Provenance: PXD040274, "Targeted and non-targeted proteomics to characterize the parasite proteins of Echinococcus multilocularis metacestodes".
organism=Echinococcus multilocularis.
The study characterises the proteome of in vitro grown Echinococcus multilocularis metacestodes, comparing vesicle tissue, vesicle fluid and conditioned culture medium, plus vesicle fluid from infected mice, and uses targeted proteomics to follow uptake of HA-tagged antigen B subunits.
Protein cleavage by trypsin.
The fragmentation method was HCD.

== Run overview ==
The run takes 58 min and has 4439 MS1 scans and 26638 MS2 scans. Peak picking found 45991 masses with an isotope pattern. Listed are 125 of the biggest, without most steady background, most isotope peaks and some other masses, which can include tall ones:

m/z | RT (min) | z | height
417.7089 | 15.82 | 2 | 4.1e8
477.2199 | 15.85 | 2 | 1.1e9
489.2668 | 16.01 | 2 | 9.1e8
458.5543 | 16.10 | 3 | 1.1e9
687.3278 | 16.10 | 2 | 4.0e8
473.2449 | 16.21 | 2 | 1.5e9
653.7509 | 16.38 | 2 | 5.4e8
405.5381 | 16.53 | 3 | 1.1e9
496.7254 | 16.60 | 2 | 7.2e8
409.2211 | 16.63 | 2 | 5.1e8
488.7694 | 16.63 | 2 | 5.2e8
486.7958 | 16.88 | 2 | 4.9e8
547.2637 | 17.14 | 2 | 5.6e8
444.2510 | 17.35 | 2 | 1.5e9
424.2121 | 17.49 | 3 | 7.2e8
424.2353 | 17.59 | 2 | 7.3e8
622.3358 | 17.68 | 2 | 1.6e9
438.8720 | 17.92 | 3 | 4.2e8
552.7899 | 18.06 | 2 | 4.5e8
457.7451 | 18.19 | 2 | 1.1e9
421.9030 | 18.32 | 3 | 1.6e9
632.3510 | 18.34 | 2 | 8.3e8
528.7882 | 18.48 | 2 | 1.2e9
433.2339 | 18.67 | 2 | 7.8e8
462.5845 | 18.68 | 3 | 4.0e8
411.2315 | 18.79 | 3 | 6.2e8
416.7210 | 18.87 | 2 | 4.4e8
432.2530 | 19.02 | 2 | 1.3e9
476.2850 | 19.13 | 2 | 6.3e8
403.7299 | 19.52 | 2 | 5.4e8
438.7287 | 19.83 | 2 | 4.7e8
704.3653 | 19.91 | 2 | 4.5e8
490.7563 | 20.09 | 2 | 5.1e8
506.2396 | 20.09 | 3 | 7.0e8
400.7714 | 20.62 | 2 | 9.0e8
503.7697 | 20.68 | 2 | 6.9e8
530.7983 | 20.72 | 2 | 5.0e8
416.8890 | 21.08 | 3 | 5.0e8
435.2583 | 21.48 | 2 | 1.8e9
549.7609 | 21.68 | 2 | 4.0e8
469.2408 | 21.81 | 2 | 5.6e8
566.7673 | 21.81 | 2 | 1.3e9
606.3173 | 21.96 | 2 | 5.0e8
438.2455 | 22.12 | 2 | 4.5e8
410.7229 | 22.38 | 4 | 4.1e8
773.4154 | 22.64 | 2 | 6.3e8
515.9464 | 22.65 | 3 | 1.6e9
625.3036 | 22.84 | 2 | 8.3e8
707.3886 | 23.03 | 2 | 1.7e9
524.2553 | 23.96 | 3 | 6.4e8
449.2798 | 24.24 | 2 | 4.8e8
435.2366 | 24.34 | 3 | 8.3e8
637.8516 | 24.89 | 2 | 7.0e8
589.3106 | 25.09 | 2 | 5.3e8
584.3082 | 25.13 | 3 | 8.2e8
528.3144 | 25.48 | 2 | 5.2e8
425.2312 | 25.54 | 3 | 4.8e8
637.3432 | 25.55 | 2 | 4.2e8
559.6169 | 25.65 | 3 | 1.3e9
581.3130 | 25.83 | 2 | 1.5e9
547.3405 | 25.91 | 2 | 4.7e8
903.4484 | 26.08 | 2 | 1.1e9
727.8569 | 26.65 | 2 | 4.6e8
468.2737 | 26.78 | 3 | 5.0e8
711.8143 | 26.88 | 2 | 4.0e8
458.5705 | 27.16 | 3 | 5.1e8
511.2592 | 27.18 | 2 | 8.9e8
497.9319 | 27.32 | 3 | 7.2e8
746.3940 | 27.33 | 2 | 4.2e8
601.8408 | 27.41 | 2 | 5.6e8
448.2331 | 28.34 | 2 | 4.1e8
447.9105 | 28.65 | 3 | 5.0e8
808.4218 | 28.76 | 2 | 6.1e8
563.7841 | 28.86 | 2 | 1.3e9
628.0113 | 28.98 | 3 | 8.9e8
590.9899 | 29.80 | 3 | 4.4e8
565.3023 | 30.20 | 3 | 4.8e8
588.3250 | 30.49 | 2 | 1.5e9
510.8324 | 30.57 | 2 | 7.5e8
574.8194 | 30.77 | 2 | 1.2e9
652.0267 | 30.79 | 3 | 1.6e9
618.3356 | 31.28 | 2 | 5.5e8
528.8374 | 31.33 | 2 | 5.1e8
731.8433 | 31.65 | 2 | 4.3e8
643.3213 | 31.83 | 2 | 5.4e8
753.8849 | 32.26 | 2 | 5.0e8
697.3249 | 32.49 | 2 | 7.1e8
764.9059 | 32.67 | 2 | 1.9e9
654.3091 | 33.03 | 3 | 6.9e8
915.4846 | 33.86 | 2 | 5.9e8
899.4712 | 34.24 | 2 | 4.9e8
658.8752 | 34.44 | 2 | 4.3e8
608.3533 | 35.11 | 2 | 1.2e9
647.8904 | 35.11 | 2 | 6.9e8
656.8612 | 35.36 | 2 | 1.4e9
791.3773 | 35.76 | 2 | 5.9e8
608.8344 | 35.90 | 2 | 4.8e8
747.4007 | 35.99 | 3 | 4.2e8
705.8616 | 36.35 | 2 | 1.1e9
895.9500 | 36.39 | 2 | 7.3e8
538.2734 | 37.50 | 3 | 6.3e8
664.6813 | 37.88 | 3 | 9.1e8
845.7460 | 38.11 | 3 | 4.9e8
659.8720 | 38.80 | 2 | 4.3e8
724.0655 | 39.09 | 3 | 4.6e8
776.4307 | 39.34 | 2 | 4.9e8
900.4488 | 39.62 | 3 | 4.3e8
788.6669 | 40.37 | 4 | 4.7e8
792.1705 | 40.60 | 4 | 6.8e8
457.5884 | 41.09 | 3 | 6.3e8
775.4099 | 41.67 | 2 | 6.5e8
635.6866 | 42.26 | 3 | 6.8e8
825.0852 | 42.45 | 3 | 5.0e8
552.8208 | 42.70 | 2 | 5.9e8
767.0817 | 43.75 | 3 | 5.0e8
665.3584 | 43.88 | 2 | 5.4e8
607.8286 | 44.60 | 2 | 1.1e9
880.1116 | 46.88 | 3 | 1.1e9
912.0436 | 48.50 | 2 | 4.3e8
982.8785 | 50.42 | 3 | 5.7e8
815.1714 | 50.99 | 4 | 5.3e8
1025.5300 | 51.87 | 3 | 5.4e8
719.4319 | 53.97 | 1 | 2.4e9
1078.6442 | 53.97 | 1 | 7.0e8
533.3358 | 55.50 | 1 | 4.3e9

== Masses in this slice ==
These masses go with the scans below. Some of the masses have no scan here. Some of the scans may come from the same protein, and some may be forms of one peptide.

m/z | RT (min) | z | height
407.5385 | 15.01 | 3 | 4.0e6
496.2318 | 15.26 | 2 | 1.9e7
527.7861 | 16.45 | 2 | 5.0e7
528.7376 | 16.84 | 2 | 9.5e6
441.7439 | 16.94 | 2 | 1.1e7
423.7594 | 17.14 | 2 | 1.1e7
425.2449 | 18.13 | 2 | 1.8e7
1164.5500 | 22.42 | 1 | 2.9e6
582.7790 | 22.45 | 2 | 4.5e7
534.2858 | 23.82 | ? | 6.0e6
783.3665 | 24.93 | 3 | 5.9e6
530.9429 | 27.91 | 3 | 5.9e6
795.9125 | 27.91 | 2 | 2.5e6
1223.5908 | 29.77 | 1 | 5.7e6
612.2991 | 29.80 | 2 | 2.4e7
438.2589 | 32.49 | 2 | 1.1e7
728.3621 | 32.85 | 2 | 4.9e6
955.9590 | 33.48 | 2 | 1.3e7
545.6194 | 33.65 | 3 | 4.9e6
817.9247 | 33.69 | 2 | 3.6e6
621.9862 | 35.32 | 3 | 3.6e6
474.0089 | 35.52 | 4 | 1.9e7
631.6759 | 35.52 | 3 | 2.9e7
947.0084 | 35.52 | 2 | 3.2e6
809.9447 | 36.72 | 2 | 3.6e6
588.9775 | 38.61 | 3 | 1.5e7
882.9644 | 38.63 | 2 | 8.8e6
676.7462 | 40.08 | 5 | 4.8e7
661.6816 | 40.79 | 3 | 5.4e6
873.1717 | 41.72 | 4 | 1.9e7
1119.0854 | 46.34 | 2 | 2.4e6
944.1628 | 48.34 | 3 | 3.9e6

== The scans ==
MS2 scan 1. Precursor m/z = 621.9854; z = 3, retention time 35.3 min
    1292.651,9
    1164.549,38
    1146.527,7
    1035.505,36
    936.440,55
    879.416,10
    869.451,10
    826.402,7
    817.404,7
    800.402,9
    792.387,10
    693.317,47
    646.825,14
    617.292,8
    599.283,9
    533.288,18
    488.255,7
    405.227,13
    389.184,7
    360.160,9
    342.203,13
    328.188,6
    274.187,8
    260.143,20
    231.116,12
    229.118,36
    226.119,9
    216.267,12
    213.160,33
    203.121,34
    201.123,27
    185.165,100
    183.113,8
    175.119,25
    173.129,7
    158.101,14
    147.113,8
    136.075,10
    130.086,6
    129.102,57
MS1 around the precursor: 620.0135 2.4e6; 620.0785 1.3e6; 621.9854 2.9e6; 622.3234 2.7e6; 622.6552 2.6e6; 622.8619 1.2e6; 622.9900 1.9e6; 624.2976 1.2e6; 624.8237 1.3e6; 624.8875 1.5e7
Annotated peaks:
y1: 175.119
y2: 274.187
y3: 405.227
y3(2+): 203.121
y4: 533.288
y5: 693.317
y6: 792.387
y7: 879.416
y8: 936.440
y9: 1035.505
y10: 1164.549
y11: 1292.651
y11(2+): 646.825
y14(2+): 826.402
b2: 213.160
b3: 342.203
y10-H2O: 1146.527
y14-H2O(2+): 817.404
a2: 185.165
int. VE-CO: 201.123
int. VE: 229.118
int. VM: 231.116
int. MK: 260.143
int. VEV: 328.188
int. EVM: 360.160
int. MKE: 389.184
int. EVMK: 488.255
ID: LVEVMKEVGSVC[+57.0215]QMVR
How sure: 0.99
Close rivals: -
From: Tapeworm specific antigen B (EmuJ_000381500, A0A068XWC8)

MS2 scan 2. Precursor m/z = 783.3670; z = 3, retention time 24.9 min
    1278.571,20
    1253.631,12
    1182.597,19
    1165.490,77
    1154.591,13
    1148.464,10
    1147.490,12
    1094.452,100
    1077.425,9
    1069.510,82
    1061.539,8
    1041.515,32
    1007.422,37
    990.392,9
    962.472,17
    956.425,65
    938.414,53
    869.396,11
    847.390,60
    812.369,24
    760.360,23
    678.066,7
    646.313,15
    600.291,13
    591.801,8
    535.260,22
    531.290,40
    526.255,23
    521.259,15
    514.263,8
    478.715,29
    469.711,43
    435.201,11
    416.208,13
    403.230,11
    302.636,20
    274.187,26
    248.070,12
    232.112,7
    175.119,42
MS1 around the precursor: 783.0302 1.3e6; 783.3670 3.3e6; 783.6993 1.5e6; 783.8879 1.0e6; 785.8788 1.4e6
Annotated peaks:
y1: 175.119
y2: 274.187
y3: 403.230
y4: 531.290
y5: 646.313
y6: 760.360
y7: 847.390
y8: 1007.422
y9: 1094.452
y10: 1165.490
y11: 1278.571
b3: 416.208
b5: 600.291
b7: 812.369
b8: 869.396
b8(2+): 435.201
b9: 956.425
b9(2+): 478.715
b10: 1069.510
b10(2+): 535.260
b11: 1182.597
b11(2+): 591.801
b12: 1253.631
y4-NH3: 514.263
y8-NH3: 990.392
y9-NH3: 1077.425
y10-H2O: 1147.490
y10-NH3: 1148.464
b9-H2O: 938.414
b9-H2O(2+): 469.711
b10-H2O(2+): 526.255
a2: 232.112
a10: 1041.515
a11: 1154.591
int. SC[+57.0215]: 248.070
ID: C[+57.0215]VRPSPDGSLLASC[+57.0215]SNDQEVR via the M+1 peak
How sure: 0.99
Close rivals: -
From: Platelet activating factor acetylhydrolase (EmuJ_000956700, A0A068YHT4)

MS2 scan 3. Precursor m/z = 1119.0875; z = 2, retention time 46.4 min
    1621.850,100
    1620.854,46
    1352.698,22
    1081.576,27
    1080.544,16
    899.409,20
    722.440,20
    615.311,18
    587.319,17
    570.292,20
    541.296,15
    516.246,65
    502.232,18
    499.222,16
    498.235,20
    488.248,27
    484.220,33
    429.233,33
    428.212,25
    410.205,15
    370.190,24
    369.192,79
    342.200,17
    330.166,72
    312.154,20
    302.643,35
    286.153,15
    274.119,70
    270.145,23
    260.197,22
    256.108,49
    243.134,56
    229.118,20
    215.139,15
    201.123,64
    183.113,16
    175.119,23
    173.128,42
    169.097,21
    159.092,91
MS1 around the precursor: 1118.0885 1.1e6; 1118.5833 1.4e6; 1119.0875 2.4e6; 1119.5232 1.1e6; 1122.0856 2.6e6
Annotated peaks: no ion series assigned
ID: no confident match

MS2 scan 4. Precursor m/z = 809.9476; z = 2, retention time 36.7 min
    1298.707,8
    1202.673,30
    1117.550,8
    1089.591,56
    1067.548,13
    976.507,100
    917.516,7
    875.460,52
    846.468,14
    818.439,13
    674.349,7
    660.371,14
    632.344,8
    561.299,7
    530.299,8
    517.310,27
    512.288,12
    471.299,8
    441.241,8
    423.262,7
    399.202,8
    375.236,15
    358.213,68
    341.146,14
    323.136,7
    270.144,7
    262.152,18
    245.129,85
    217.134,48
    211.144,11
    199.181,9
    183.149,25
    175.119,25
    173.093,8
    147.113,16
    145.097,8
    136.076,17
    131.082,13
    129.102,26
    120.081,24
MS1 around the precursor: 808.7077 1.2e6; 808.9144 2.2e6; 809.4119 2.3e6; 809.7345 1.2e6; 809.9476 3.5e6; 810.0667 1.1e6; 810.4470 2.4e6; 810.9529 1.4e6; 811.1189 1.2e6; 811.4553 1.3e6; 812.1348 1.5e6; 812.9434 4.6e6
Annotated peaks:
y1: 175.119
y4: 517.310
y7: 818.439
y8: 875.460
y9: 976.507
y10: 1089.591
y11: 1202.673
b2: 173.093
b3: 270.144
b5: 530.299
b4-H2O: 399.202
b5-H2O: 512.288
a2: 145.097
int. PF-CO: 217.134
int. PF: 245.129
int. PFL: 358.213
int. PFLI: 471.299
imm. F: 120.081
ID: TAPFLITGSVDQTIR
How sure: 0.99
Close rivals: -
From: Platelet activating factor acetylhydrolase (EmuJ_000956700, A0A068YHT4)

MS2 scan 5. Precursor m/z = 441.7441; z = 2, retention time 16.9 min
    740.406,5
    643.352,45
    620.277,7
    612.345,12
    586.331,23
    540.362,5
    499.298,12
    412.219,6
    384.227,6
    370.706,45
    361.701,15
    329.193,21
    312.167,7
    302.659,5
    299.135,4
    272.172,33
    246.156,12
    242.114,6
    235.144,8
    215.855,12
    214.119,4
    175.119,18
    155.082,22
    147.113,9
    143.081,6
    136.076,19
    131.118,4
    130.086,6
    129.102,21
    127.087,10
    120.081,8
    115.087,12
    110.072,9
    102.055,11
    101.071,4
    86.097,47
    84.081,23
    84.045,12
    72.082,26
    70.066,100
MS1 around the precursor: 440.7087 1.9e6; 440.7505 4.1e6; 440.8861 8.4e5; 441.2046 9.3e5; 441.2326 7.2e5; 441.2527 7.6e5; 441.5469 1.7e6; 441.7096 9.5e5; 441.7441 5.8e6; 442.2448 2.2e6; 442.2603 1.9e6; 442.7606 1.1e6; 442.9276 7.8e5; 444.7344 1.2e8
Annotated peaks:
y1: 175.119
y3: 329.193
y5: 499.298
y6: 586.331
y7: 643.352
y8: 740.406
y8(2+): 370.706
b2: 143.081
y3-NH3: 312.167
y8-H2O(2+): 361.701
a2: 115.087
int. PG-CO: 127.087
int. PG: 155.082
int. PGS: 242.114
int. PGSG: 299.135
int. PGSGL: 412.219
imm. P: 70.066
imm. L/I: 86.097
ID: AAPGSGLPGR
How sure: 0.99
Close rivals: -
From: Platelet activating factor acetylhydrolase (EmuJ_000956700, A0A068YHT4)

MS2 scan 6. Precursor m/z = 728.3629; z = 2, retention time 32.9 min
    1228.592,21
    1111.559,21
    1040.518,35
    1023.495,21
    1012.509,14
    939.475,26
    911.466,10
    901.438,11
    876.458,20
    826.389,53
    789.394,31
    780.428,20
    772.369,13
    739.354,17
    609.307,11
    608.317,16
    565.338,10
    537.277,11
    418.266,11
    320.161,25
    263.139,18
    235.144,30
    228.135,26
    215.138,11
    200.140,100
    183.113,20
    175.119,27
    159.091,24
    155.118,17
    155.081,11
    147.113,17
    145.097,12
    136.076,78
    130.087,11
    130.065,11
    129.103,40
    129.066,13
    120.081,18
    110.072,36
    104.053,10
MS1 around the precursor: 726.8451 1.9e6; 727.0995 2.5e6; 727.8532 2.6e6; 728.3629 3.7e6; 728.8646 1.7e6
Annotated peaks:
y1: 147.113
y4: 418.266
y5: 565.338
y8: 780.428
y9: 911.466
y10: 1012.509
y12: 1228.592
b2: 228.135
y1-H2O: 129.103
y1-NH3: 130.087
a2: 200.140
imm. M: 104.053
imm. F: 120.081
ID: NISETMGSAFGTIK
How sure: 0.99
Close rivals: -
From: Tumor protein d52 (EmuJ_000950000, A0A068YHX5)

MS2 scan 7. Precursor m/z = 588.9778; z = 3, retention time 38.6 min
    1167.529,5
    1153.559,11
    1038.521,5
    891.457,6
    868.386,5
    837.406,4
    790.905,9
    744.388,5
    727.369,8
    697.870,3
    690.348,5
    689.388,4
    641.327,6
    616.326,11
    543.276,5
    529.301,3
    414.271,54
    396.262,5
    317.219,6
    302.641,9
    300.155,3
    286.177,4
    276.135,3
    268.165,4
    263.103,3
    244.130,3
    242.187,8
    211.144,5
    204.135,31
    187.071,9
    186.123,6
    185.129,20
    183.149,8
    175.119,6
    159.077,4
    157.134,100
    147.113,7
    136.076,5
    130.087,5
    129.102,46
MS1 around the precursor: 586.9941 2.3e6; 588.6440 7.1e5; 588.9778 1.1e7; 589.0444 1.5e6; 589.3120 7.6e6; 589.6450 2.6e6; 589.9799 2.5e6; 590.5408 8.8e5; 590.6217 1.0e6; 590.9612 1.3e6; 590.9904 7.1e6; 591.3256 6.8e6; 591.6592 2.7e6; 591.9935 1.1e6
Annotated peaks:
y1: 147.113
y2: 204.135
y3: 317.219
y4: 414.271
y5: 529.301
y6: 616.326
y7: 744.388
y8: 891.457
y9: 1038.521
y10: 1153.559
y11(2+): 641.327
y12(2+): 697.870
y14(2+): 790.905
b2: 185.129
y1-H2O: 129.102
y1-NH3: 130.087
y2-H2O: 186.123
y4-H2O: 396.262
y6-NH3(2+): 300.155
y7-NH3: 727.369
a2: 157.134
int. GE-CO: 159.077
int. PL-CO: 183.149
int. GE: 187.071
int. PL: 211.144
int. IK: 242.187
int. KD: 244.130
int. DF: 263.103
int. PLG: 268.165
int. FQ: 276.135
ID: AIGEIKDFFQSDPLGK
How sure: 0.99
Close rivals: -
From: Tapeworm specific antigen B (EmuJ_000381500, A0A068XWC8)

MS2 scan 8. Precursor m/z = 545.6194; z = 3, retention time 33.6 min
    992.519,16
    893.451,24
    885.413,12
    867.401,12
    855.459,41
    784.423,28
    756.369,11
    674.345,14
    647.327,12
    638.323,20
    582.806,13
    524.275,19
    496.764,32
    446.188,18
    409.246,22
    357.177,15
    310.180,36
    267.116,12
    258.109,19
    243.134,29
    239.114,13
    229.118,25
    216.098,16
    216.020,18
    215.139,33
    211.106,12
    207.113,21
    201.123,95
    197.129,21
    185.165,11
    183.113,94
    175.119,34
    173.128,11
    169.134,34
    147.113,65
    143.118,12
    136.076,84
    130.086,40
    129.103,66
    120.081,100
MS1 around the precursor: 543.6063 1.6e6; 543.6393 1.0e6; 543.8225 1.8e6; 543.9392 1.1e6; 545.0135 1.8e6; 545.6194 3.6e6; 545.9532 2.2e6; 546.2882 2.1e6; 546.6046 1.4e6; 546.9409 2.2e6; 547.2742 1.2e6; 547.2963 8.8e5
Annotated peaks:
y1: 147.113
y3: 409.246
y4: 524.275
y6: 784.423
y7: 855.459
y8: 992.519
y8(2+): 496.764
y10(2+): 582.806
y11(2+): 647.327
b2: 229.118
y1-H2O: 129.103
y1-NH3: 130.086
y11-H2O(2+): 638.323
b2-H2O: 211.106
a2: 201.123
int. LE-CO: 215.139
int. TH: 239.114
int. LE: 243.134
imm. F: 120.081
imm. Y: 136.076
ID: EVLEATHAFIDVYK
How sure: 0.99
Close rivals: -
From: Chloride intracellular channel 4 (EmuJ_000715100, A0A068Y495)

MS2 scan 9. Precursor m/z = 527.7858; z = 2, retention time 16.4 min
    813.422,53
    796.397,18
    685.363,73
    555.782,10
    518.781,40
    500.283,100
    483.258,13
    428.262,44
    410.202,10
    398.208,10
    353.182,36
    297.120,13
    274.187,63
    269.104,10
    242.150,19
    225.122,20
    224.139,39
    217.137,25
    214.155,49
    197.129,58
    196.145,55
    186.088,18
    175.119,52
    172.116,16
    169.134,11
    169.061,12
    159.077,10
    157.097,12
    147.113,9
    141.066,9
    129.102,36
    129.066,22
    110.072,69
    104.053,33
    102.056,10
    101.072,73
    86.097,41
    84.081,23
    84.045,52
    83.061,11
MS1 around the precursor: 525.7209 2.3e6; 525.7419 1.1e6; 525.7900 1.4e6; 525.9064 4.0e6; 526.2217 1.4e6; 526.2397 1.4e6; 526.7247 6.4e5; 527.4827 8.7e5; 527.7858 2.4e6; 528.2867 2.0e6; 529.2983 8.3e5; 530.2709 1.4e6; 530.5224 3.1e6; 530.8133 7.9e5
Annotated peaks:
y1: 175.119
y2: 274.187
y4: 500.283
y6: 685.363
y7: 813.422
b2: 242.150
y4-NH3: 483.258
y7-NH3: 796.397
y7-H2O(2+): 398.208
b2-H2O: 224.139
b2-NH3: 225.122
b3-NH3: 353.182
b4-NH3: 410.202
a1: 101.072
a2: 214.155
prec-H2O(2+): 518.781
int. QG: 186.088
imm. E-H2O: 84.045
imm. L/I: 86.097
imm. E: 102.056
ID: QLQGQPEVR
How sure: 0.99
Close rivals: -
From: Chloride intracellular channel 4 (EmuJ_000715100, A0A068Y495)

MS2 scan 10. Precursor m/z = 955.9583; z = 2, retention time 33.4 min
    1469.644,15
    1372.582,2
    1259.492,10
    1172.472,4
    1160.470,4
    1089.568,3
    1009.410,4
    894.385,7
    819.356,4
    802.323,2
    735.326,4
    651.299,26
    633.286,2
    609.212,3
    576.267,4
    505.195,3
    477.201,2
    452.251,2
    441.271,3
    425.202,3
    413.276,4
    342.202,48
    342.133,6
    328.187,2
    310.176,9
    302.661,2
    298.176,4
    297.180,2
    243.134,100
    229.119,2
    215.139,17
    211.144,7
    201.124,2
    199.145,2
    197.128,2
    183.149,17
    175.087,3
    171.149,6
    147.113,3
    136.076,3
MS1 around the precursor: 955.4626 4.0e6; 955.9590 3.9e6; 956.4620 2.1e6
Annotated peaks:
y1: 147.113
y2: 310.176
y3: 425.202
y5: 651.299
y7: 894.385
y8: 1009.410
y9: 1172.472
y11: 1372.582
y12: 1469.644
y12(2+): 735.326
b2: 243.134
b3: 342.202
b4: 441.271
y5-H2O: 633.286
a2: 215.139
a4: 413.276
int. VV-CO: 171.149
int. PI-CO: 183.149
int. VP: 197.128
int. VV: 199.145
int. IS: 201.124
int. PI: 211.144
int. EV: 229.119
int. PIS: 298.176
int. EVV: 328.187
int. PEDY: 505.195
int. PISYD: 576.267
imm. Y: 136.076
ID: LEVVPISYDNEPEDYK via the M+1 peak
How sure: 0.99
Close rivals: -
From: Chloride intracellular channel 4 (EmuJ_000715100, A0A068Y495)

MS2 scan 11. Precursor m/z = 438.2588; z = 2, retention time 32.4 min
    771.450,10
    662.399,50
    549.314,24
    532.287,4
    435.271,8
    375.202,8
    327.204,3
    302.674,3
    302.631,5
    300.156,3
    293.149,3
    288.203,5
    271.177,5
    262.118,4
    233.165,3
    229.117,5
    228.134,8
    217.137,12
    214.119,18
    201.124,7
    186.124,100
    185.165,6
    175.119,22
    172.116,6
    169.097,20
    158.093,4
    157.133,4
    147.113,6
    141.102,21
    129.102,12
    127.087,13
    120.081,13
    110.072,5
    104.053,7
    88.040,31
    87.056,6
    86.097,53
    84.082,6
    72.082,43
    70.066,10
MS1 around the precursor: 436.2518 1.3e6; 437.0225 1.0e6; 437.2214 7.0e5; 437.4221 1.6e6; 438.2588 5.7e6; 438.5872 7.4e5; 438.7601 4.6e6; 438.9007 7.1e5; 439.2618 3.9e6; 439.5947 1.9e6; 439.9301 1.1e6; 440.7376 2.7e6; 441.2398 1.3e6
Annotated peaks:
y1: 175.119
y2: 288.203
y3: 435.271
y4: 549.314
y5: 662.399
b2: 214.119
b3: 327.204
y1-NH3: 158.093
y2-NH3: 271.177
y4-NH3: 532.287
a1: 87.056
a2: 186.124
int. LN: 228.134
int. NF: 262.118
int. LNF: 375.202
imm. V: 72.082
imm. L/I: 86.097
imm. F: 120.081
ID: NVLNFIR
How sure: 0.95
Close rivals: -
From: Chloride intracellular channel 4 (EmuJ_000715100, A0A068Y495)

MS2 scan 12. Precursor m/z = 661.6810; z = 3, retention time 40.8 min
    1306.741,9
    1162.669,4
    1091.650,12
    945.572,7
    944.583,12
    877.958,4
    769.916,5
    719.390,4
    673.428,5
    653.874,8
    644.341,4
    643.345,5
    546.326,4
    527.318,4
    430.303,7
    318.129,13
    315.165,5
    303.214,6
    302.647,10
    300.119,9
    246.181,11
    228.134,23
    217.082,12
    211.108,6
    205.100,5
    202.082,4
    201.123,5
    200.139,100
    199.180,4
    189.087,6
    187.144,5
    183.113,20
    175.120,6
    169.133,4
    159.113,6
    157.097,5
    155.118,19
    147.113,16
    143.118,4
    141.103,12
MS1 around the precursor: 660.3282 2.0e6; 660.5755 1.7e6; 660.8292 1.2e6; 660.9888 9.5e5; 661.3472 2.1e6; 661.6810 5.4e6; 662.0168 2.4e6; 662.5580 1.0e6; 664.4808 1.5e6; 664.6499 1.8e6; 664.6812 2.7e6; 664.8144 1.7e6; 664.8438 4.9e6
Annotated peaks:
y1: 147.113
y2: 246.181
y4: 430.303
y6: 673.428
y9: 944.583
y10: 1091.650
y10(2+): 546.326
y11: 1162.669
y13: 1306.741
y13(2+): 653.874
y14(2+): 719.390
y15(2+): 769.916
y17(2+): 877.958
b2: 228.134
b3: 315.165
y5-H2O: 527.318
b2-NH3: 211.108
a2: 200.139
int. IS-H2O: 183.113
int. SE-CO: 189.087
int. IS: 201.123
int. SE: 217.082
int. SET-H2O: 300.119
int. SET: 318.129
ID: NISETMGSAFGTIKDAIVK via the M+1 peak
How sure: 0.99
Close rivals: -
From: Tumor protein d52 (EmuJ_000950000, A0A068YHX5)

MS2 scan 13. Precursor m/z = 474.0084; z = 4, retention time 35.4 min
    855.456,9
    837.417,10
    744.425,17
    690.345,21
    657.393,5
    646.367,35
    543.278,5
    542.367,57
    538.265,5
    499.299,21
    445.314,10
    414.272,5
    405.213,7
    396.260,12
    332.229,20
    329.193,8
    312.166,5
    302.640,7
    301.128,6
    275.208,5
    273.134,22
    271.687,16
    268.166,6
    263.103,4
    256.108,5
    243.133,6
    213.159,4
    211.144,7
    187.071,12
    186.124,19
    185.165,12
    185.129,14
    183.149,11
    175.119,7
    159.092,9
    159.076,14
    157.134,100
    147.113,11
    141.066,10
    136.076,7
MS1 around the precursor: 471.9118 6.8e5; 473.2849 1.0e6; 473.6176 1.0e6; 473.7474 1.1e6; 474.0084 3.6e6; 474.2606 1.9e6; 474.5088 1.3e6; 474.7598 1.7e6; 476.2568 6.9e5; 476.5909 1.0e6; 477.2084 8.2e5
Compared with scan 7, this peptide measures about 128.09 Da heavier. The peaks in common include that scan's b2 and y1. Shifted by that mass: that scan's y2 to 332.229 (y3 here), y3 to 445.314 (y4 here), y4 to 542.367 (y5 here), y5 to 657.393 (y6 here), y6 to 744.425 (y7 here).
Annotated peaks:
y1: 147.113
y2: 275.208
y3: 332.229
y4: 445.314
y5: 542.367
y5(2+): 271.687
y6: 657.393
y7: 744.425
b2: 185.129
y8-NH3: 855.456
a2: 157.134
int. GE-CO: 159.076
int. PL-CO: 183.149
int. GK: 186.124
int. GE: 187.071
int. PL: 211.144
int. EI: 243.133
int. DF: 263.103
int. PLG: 268.166
int. PLGK: 396.260
int. KDFF: 538.265
ID: AIGEIKDFFQSDPLGKK
How sure: 0.99
Close rivals: -
From: Tapeworm specific antigen B (EmuJ_000381500, A0A068XWC8)

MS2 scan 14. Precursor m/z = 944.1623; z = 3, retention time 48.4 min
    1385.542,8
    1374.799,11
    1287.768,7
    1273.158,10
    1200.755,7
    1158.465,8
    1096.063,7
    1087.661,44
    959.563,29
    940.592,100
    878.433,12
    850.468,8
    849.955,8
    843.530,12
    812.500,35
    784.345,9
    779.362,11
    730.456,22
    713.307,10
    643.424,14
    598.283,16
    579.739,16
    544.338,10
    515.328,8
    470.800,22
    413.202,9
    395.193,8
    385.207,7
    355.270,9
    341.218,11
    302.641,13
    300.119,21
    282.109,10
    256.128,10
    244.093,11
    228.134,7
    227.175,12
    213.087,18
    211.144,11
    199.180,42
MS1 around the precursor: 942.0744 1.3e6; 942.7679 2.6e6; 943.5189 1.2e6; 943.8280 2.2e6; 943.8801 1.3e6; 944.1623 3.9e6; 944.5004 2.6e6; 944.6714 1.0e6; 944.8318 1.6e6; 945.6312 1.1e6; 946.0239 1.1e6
Annotated peaks: no ion series assigned
ID: no confident match

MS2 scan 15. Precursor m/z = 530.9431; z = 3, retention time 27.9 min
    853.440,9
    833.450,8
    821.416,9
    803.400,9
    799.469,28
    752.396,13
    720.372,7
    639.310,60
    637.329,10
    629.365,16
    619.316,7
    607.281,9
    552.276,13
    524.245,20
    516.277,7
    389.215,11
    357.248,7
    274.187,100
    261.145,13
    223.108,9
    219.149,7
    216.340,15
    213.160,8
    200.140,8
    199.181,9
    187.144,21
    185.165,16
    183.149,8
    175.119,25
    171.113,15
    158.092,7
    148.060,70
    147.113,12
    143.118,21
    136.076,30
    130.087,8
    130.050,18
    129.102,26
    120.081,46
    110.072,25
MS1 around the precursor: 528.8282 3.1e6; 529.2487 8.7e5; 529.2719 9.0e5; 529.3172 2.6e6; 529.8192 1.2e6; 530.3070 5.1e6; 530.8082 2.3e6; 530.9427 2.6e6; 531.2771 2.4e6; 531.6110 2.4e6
Annotated peaks:
y1: 175.119
y2: 274.187
y3: 389.215
y4: 552.276
y5: 639.310
y6: 752.396
y7: 853.440
b2: 171.113
b5: 524.245
b6: 637.329
y1-NH3: 158.092
b6-H2O: 619.316
b7-H2O: 720.372
b8-H2O: 821.416
a2: 143.118
imm. H: 110.072
imm. Y: 136.076
ID: LGHTDITTISYDVR
How sure: 0.99
Close rivals: -
From: Tumor protein d52 (EmuJ_000950000, A0A068YHX5)

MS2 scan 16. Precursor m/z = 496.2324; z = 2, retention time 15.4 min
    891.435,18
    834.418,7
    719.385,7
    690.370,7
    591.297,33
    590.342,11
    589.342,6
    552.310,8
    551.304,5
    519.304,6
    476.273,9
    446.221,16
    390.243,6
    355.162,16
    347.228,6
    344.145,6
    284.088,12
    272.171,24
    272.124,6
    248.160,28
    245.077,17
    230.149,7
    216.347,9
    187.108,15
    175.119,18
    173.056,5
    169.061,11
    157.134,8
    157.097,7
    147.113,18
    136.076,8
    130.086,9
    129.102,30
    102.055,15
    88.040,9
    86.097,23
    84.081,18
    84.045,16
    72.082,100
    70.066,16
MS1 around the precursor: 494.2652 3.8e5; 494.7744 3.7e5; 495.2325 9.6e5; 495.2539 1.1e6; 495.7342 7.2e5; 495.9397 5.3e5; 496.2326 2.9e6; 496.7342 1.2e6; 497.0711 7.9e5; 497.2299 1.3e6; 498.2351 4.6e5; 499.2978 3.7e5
Annotated peaks:
y1: 147.113
y2: 248.160
y3: 347.228
y4: 476.273
y5: 591.297
y6: 690.370
y1-H2O: 129.102
y1-NH3: 130.086
y2-H2O: 230.149
b2-H2O: 169.061
b3-H2O: 284.088
a1: 102.055
int. GD: 173.056
int. DE: 245.077
int. GDV: 272.124
int. VDE: 344.145
imm. V: 72.082
imm. E-H2O: 84.045
imm. K-NH3: 84.081
imm. D: 88.040
ID: EGDVDEVTK
How sure: 0.99
Close rivals: -
From: Tapeworm specific antigen B (EmuJ_000381500, A0A068XWC8)

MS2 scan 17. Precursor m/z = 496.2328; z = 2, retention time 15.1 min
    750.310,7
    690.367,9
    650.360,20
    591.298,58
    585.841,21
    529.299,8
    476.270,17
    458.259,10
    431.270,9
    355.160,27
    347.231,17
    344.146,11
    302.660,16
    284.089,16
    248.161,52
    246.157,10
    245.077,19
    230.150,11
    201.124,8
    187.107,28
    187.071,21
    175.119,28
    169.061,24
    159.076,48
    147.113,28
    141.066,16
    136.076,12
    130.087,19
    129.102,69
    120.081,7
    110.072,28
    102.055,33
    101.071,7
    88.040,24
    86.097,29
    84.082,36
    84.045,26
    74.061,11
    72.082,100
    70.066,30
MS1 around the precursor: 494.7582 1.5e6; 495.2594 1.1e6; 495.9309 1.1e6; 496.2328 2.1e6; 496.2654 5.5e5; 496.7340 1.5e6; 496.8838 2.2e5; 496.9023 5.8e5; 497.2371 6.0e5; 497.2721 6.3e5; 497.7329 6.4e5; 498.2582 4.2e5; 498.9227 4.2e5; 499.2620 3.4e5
The same precursor as scan 16 and at about the same time. Shared peaks include that scan's y1, y2, y3, y4, y5 and y6.
Annotated peaks:
y1: 147.113
y2: 248.161
y3: 347.231
y4: 476.270
y5: 591.298
y6: 690.367
b2: 187.071
y1-H2O: 129.102
y1-NH3: 130.087
y2-H2O: 230.150
y4-H2O: 458.259
b2-H2O: 169.061
b3-H2O: 284.089
a1: 102.055
a2: 159.076
int. VT: 201.124
int. DE: 245.077
int. VDE: 344.146
imm. V: 72.082
imm. T: 74.061
imm. E-H2O: 84.045
imm. K-NH3: 84.082
imm. D: 88.040
ID: EGDVDEVTK
How sure: 0.99
Close rivals: -
From: Tapeworm specific antigen B (EmuJ_000381500, A0A068XWC8)

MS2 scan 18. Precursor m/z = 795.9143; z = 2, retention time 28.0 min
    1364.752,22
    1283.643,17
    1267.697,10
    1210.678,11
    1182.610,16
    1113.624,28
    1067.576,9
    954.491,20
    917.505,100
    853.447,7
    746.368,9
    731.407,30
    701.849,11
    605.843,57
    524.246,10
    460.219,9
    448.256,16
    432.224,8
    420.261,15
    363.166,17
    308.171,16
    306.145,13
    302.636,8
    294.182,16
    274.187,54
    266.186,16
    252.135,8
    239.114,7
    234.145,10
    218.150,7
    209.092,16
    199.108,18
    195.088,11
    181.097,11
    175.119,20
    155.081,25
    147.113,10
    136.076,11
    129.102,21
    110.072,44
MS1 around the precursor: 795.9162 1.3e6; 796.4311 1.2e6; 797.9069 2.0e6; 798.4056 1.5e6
Same neutral mass as scan 15, at another charge and at about the same time. Shared peaks include that scan's b5, y1, y2 and y7.
Annotated peaks:
y1: 175.119
y2: 274.187
y7: 853.447
y8: 954.491
y9: 1067.576
y10: 1182.610
y11: 1283.643
b3: 308.171
b5: 524.246
y12-H2O(2+): 701.849
imm. H: 110.072
imm. Y: 136.076
ID: LGHTDITTISYDVR
How sure: 0.99
Close rivals: -
From: Tumor protein d52 (EmuJ_000950000, A0A068YHX5)

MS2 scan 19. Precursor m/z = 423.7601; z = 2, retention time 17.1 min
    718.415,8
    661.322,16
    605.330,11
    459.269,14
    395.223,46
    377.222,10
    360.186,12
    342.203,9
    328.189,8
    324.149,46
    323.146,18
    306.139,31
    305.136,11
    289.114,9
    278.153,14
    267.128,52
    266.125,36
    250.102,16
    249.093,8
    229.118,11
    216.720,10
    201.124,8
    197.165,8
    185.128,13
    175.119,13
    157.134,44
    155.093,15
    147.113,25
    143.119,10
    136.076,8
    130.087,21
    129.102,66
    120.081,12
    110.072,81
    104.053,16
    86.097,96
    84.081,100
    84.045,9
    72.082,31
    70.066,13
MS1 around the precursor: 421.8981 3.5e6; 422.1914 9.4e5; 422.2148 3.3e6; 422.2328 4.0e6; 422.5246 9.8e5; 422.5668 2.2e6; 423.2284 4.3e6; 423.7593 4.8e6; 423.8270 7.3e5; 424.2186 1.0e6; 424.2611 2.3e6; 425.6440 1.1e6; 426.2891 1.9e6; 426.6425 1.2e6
Annotated peaks:
y1: 147.113
y2: 278.153
y3: 377.222
y5: 605.330
y6: 718.415
y1-H2O: 129.102
y1-NH3: 130.087
int. VEV: 328.189
int. LVE: 342.203
imm. V: 72.082
imm. E-H2O: 84.045
imm. K-NH3: 84.081
imm. L/I: 86.097
imm. M: 104.053
ID: KLVEVMK
How sure: 0.99
Close rivals: -
From: Tapeworm specific antigen B (EmuJ_000381500, A0A068XWC8)

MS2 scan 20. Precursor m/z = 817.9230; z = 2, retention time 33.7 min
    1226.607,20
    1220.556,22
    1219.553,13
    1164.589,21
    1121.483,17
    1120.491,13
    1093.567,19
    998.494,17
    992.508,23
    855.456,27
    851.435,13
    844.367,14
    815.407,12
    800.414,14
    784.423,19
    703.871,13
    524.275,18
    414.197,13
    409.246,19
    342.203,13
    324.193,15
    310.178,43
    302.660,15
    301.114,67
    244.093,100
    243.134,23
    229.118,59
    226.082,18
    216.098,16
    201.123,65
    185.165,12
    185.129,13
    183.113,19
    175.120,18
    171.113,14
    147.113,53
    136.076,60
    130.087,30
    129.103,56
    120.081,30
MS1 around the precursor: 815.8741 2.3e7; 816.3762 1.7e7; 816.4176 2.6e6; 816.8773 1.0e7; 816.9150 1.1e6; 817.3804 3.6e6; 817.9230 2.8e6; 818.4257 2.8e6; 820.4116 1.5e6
The same neutral mass as scan 8, at another charge and at about the same time. Recurring here: that scan's b2, y1, y3, y4, y6, y7 and y8.
Annotated peaks:
y1: 147.113
y2: 310.178
y3: 409.246
y4: 524.275
y6: 784.423
y7: 855.456
y8: 992.508
y9: 1093.567
y10: 1164.589
y12(2+): 703.871
b2: 229.118
b3: 342.203
b8: 851.435
b9: 998.494
b11: 1226.607
y1-H2O: 129.103
y1-NH3: 130.087
b3-H2O: 324.193
a2: 201.123
int. LE: 243.134
imm. F: 120.081
imm. Y: 136.076
ID: EVLEATHAFIDVYK
How sure: 0.99
Close rivals: -
From: Chloride intracellular channel 4 (EmuJ_000715100, A0A068Y495)

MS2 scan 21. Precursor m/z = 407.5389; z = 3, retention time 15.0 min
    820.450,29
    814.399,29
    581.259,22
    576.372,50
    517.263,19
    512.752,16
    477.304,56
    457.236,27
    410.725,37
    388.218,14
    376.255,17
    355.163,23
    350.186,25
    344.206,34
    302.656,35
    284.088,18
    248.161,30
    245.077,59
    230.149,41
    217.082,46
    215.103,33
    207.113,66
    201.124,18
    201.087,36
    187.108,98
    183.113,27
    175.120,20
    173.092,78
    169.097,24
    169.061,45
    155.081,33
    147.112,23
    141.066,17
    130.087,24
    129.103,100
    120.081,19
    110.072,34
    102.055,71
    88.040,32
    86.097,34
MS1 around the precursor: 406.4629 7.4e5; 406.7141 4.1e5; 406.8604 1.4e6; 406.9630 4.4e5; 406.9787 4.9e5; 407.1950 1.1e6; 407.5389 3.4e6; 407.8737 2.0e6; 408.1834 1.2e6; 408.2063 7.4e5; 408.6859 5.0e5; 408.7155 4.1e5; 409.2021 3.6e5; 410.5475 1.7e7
Compared with scan 17, the neutral mass is about 229.14 Da heavier. Recurring here: that scan's y1 and y2. Shifted by that mass: that scan's y3 to 576.372 (y5 here), y5 to 820.450 (y7 here).
Annotated peaks:
y1: 147.112
y2: 248.161
y3: 376.255
y4: 477.304
y5: 576.372
y7: 820.450
y7(2+): 410.725
y1-H2O: 129.103
y1-NH3: 130.087
y2-H2O: 230.149
y6-H2O(2+): 344.206
b2-H2O: 169.061
b3-H2O: 284.088
a1: 102.055
imm. D: 88.040
ID: EGDVDEVTKTK
How sure: 0.99
Close rivals: -
From: Tapeworm specific antigen B (EmuJ_000381500, A0A068XWC8)

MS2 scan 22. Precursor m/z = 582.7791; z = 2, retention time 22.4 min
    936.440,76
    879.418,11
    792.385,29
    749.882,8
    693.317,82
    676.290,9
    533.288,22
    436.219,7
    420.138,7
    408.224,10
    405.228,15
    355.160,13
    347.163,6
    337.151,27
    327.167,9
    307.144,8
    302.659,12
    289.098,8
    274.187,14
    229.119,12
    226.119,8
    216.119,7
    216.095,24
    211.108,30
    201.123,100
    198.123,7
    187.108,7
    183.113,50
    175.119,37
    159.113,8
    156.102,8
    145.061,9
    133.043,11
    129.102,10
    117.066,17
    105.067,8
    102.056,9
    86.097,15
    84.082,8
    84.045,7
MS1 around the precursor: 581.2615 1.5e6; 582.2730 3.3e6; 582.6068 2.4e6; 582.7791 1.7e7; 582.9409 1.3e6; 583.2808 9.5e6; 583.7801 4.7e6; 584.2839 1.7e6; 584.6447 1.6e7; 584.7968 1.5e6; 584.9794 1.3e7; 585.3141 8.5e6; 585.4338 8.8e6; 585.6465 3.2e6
Relative to scan 1, this peptide measures about 699.39 Da lighter. Recurring here: scan 1's y1, y2, y3, y4, y5, y6, y7 and y8.
Annotated peaks:
y1: 175.119
y2: 274.187
y3: 405.228
y4: 533.288
y5: 693.317
y5(2+): 347.163
y6: 792.385
y7: 879.418
y8: 936.440
b2: 229.119
y5-NH3: 676.290
b2-H2O: 211.108
b4-H2O: 355.160
a1: 102.056
a2: 201.123
int. GS-CO: 117.066
int. GS: 145.061
int. SV-CO: 159.113
int. SV: 187.108
int. C[+57.0215]Q: 289.098
int. C[+57.0215]QM: 420.138
imm. E-H2O: 84.045
imm. C(cam): 133.043
ID: EVGSVC[+57.0215]QMVR
How sure: 0.99
Close rivals: -
From: Tapeworm specific antigen B (EmuJ_000381500, A0A068XWC8)

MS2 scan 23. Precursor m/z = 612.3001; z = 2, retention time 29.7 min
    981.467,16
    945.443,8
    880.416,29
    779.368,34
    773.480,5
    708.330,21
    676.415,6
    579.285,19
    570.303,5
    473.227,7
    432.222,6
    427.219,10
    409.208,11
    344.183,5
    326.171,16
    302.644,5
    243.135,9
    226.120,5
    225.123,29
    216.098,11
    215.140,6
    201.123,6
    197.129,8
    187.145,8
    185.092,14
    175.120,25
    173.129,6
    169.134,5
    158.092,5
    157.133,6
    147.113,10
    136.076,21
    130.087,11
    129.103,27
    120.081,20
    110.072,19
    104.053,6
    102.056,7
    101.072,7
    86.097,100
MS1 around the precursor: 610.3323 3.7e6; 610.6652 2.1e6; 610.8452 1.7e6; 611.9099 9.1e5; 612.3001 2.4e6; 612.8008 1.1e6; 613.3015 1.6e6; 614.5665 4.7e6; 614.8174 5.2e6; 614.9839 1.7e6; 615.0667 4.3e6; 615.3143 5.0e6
Annotated peaks:
y1: 175.120
y3: 432.222
y4: 579.285
y5: 708.330
y6: 779.368
y7: 880.416
y8: 981.467
b2: 243.135
b3: 344.183
y1-NH3: 158.092
b2-H2O: 225.123
b3-H2O: 326.171
b4-H2O: 427.219
a1: 102.056
a2: 215.140
imm. L/I: 86.097
imm. Q: 101.072
imm. F: 120.081
ID: [+42.0106]-SITTAEFQER
How sure: 0.99
Close rivals: -
From: Chloride intracellular channel 4 (EmuJ_000715100, A0A068Y495)

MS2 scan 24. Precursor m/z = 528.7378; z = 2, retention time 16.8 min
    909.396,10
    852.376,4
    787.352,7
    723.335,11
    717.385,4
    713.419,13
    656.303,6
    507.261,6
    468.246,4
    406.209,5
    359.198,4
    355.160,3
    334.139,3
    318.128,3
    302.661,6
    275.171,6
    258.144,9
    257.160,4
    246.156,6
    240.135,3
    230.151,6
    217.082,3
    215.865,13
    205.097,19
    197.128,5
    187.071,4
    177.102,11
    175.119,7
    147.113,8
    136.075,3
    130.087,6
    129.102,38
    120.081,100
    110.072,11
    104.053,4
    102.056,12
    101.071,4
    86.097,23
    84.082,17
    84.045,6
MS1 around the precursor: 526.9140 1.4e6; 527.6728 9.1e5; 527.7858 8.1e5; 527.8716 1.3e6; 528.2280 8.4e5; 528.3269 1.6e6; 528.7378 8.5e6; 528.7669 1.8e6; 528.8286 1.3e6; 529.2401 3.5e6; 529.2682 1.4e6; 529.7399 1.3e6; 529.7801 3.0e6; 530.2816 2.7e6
Annotated peaks:
y1: 147.113
y2: 275.171
y3: 406.209
y4: 507.261
y6: 723.335
y7: 852.376
y8: 909.396
b2: 205.097
b3: 334.139
y1-H2O: 129.102
y1-NH3: 130.087
y2-H2O: 257.160
y2-NH3: 258.144
a2: 177.102
int. GE: 187.071
int. ES: 217.082
int. SET: 318.128
imm. E-H2O: 84.045
imm. K-NH3: 84.082
imm. Q: 101.071
imm. E: 102.056
imm. M: 104.053
imm. F: 120.081
ID: FGESETMQK
How sure: 0.99
Close rivals: -
From: Tumor protein d52 (EmuJ_000950000, A0A068YHX5)

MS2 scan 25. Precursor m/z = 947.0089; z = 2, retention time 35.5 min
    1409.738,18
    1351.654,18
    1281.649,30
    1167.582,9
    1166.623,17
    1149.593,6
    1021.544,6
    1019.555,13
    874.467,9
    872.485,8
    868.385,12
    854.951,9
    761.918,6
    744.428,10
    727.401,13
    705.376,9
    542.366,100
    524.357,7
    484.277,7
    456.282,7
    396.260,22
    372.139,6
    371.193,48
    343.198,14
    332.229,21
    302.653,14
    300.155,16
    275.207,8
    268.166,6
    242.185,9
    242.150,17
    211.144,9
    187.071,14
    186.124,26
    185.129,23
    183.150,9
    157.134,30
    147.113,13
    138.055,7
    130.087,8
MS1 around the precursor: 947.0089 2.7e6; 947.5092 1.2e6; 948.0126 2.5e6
The same neutral mass as scan 13, at another charge and at about the same time. Recurring here: scan 13's b2, y1, y2, y3, y5 and y7.
Annotated peaks:
y1: 147.113
y2: 275.207
y3: 332.229
y5: 542.366
y7: 744.428
y8: 872.485
y9: 1019.555
y10: 1166.623
y11: 1281.649
y12: 1409.738
y12(2+): 705.376
y13(2+): 761.918
y15(2+): 854.951
b2: 185.129
b3: 242.150
b4: 371.193
b5: 484.277
b7: 727.401
b8: 874.467
b9: 1021.544
b10: 1149.593
b12: 1351.654
y1-NH3: 130.087
a2: 157.134
a4: 343.198
a5: 456.282
int. PL-CO: 183.150
int. GK: 186.124
int. GE: 187.071
int. PL: 211.144
int. IK: 242.185
int. PLG: 268.166
int. IGE: 300.155
int. PLGK: 396.260
ID: AIGEIKDFFQSDPLGKK
How sure: 0.99
Close rivals: -
From: Tapeworm specific antigen B (EmuJ_000381500, A0A068XWC8)

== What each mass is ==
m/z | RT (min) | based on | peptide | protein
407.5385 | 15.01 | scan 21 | EGDVDEVTKTK | Tapeworm specific antigen B (A0A068XWC8)
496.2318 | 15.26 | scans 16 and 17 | EGDVDEVTK | Tapeworm specific antigen B (A0A068XWC8)
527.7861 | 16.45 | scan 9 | QLQGQPEVR | Chloride intracellular channel 4 (A0A068Y495)
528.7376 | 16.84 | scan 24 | FGESETMQK | Tumor protein d52 (A0A068YHX5)
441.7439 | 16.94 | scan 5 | AAPGSGLPGR | Platelet activating factor acetylhydrolase (A0A068YHT4)
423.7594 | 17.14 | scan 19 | KLVEVMK | Tapeworm specific antigen B (A0A068XWC8)
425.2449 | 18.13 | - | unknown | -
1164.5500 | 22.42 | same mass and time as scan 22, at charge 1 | EVGSVC[+57.0215]QMVR | Tapeworm specific antigen B (A0A068XWC8)
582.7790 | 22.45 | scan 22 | EVGSVC[+57.0215]QMVR | Tapeworm specific antigen B (A0A068XWC8)
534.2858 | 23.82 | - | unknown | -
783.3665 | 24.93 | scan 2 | C[+57.0215]VRPSPDGSLLASC[+57.0215]SNDQEVR via the M+1 peak | Platelet activating factor acetylhydrolase (A0A068YHT4)
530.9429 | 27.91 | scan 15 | LGHTDITTISYDVR | Tumor protein d52 (A0A068YHX5)
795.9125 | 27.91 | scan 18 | LGHTDITTISYDVR | Tumor protein d52 (A0A068YHX5)
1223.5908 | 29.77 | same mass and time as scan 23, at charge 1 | [+42.0106]-SITTAEFQER | Chloride intracellular channel 4 (A0A068Y495)
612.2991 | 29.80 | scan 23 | [+42.0106]-SITTAEFQER | Chloride intracellular channel 4 (A0A068Y495)
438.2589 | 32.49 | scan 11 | NVLNFIR | Chloride intracellular channel 4 (A0A068Y495)
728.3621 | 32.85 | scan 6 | NISETMGSAFGTIK | Tumor protein d52 (A0A068YHX5)
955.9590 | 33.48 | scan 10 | LEVVPISYDNEPEDYK via the M+1 peak | Chloride intracellular channel 4 (A0A068Y495)
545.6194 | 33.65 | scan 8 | EVLEATHAFIDVYK | Chloride intracellular channel 4 (A0A068Y495)
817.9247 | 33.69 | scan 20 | EVLEATHAFIDVYK | Chloride intracellular channel 4 (A0A068Y495)
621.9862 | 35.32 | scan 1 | LVEVMKEVGSVC[+57.0215]QMVR | Tapeworm specific antigen B (A0A068XWC8)
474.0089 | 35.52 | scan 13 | AIGEIKDFFQSDPLGKK | Tapeworm specific antigen B (A0A068XWC8)
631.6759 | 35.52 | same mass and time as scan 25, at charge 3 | AIGEIKDFFQSDPLGKK | Tapeworm specific antigen B (A0A068XWC8)
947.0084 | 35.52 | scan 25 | AIGEIKDFFQSDPLGKK | Tapeworm specific antigen B (A0A068XWC8)
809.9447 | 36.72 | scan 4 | TAPFLITGSVDQTIR | Platelet activating factor acetylhydrolase (A0A068YHT4)
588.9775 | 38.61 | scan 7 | AIGEIKDFFQSDPLGK | Tapeworm specific antigen B (A0A068XWC8)
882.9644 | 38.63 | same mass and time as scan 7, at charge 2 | AIGEIKDFFQSDPLGK | Tapeworm specific antigen B (A0A068XWC8)
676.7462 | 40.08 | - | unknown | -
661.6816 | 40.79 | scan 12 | NISETMGSAFGTIKDAIVK via the M+1 peak | Tumor protein d52 (A0A068YHX5)
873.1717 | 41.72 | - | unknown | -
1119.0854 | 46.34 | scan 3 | unknown | -
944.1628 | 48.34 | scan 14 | unknown | -

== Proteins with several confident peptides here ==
- Scans 1, 7, 13, 16, 17, 19, 21, 22 and 25: 7 peptides of Tapeworm specific antigen B (EmuJ_000381500, A0A068XWC8). These scans cover residues 21-31 and 37-69 of its 88 residues.
- Scans 2, 4 and 5: 3 peptides of Platelet activating factor acetylhydrolase (EmuJ_000956700, A0A068YHT4). These scans cover residues 31-40, 195-215 and 374-388 of its 393 residues.
- Scans 6, 12, 15, 18 and 24: 4 peptides of Tumor protein d52 (EmuJ_000950000, A0A068YHX5). These scans cover residues 76-89, 95-103 and 141-159 of its 170 residues.
- Scans 8, 9, 10, 11, 20 and 23: 5 peptides of Chloride intracellular channel 4 (EmuJ_000715100, A0A068Y495). These scans cover residues 2-11, 14-22, 59-74 and 120-140 of its 178 residues.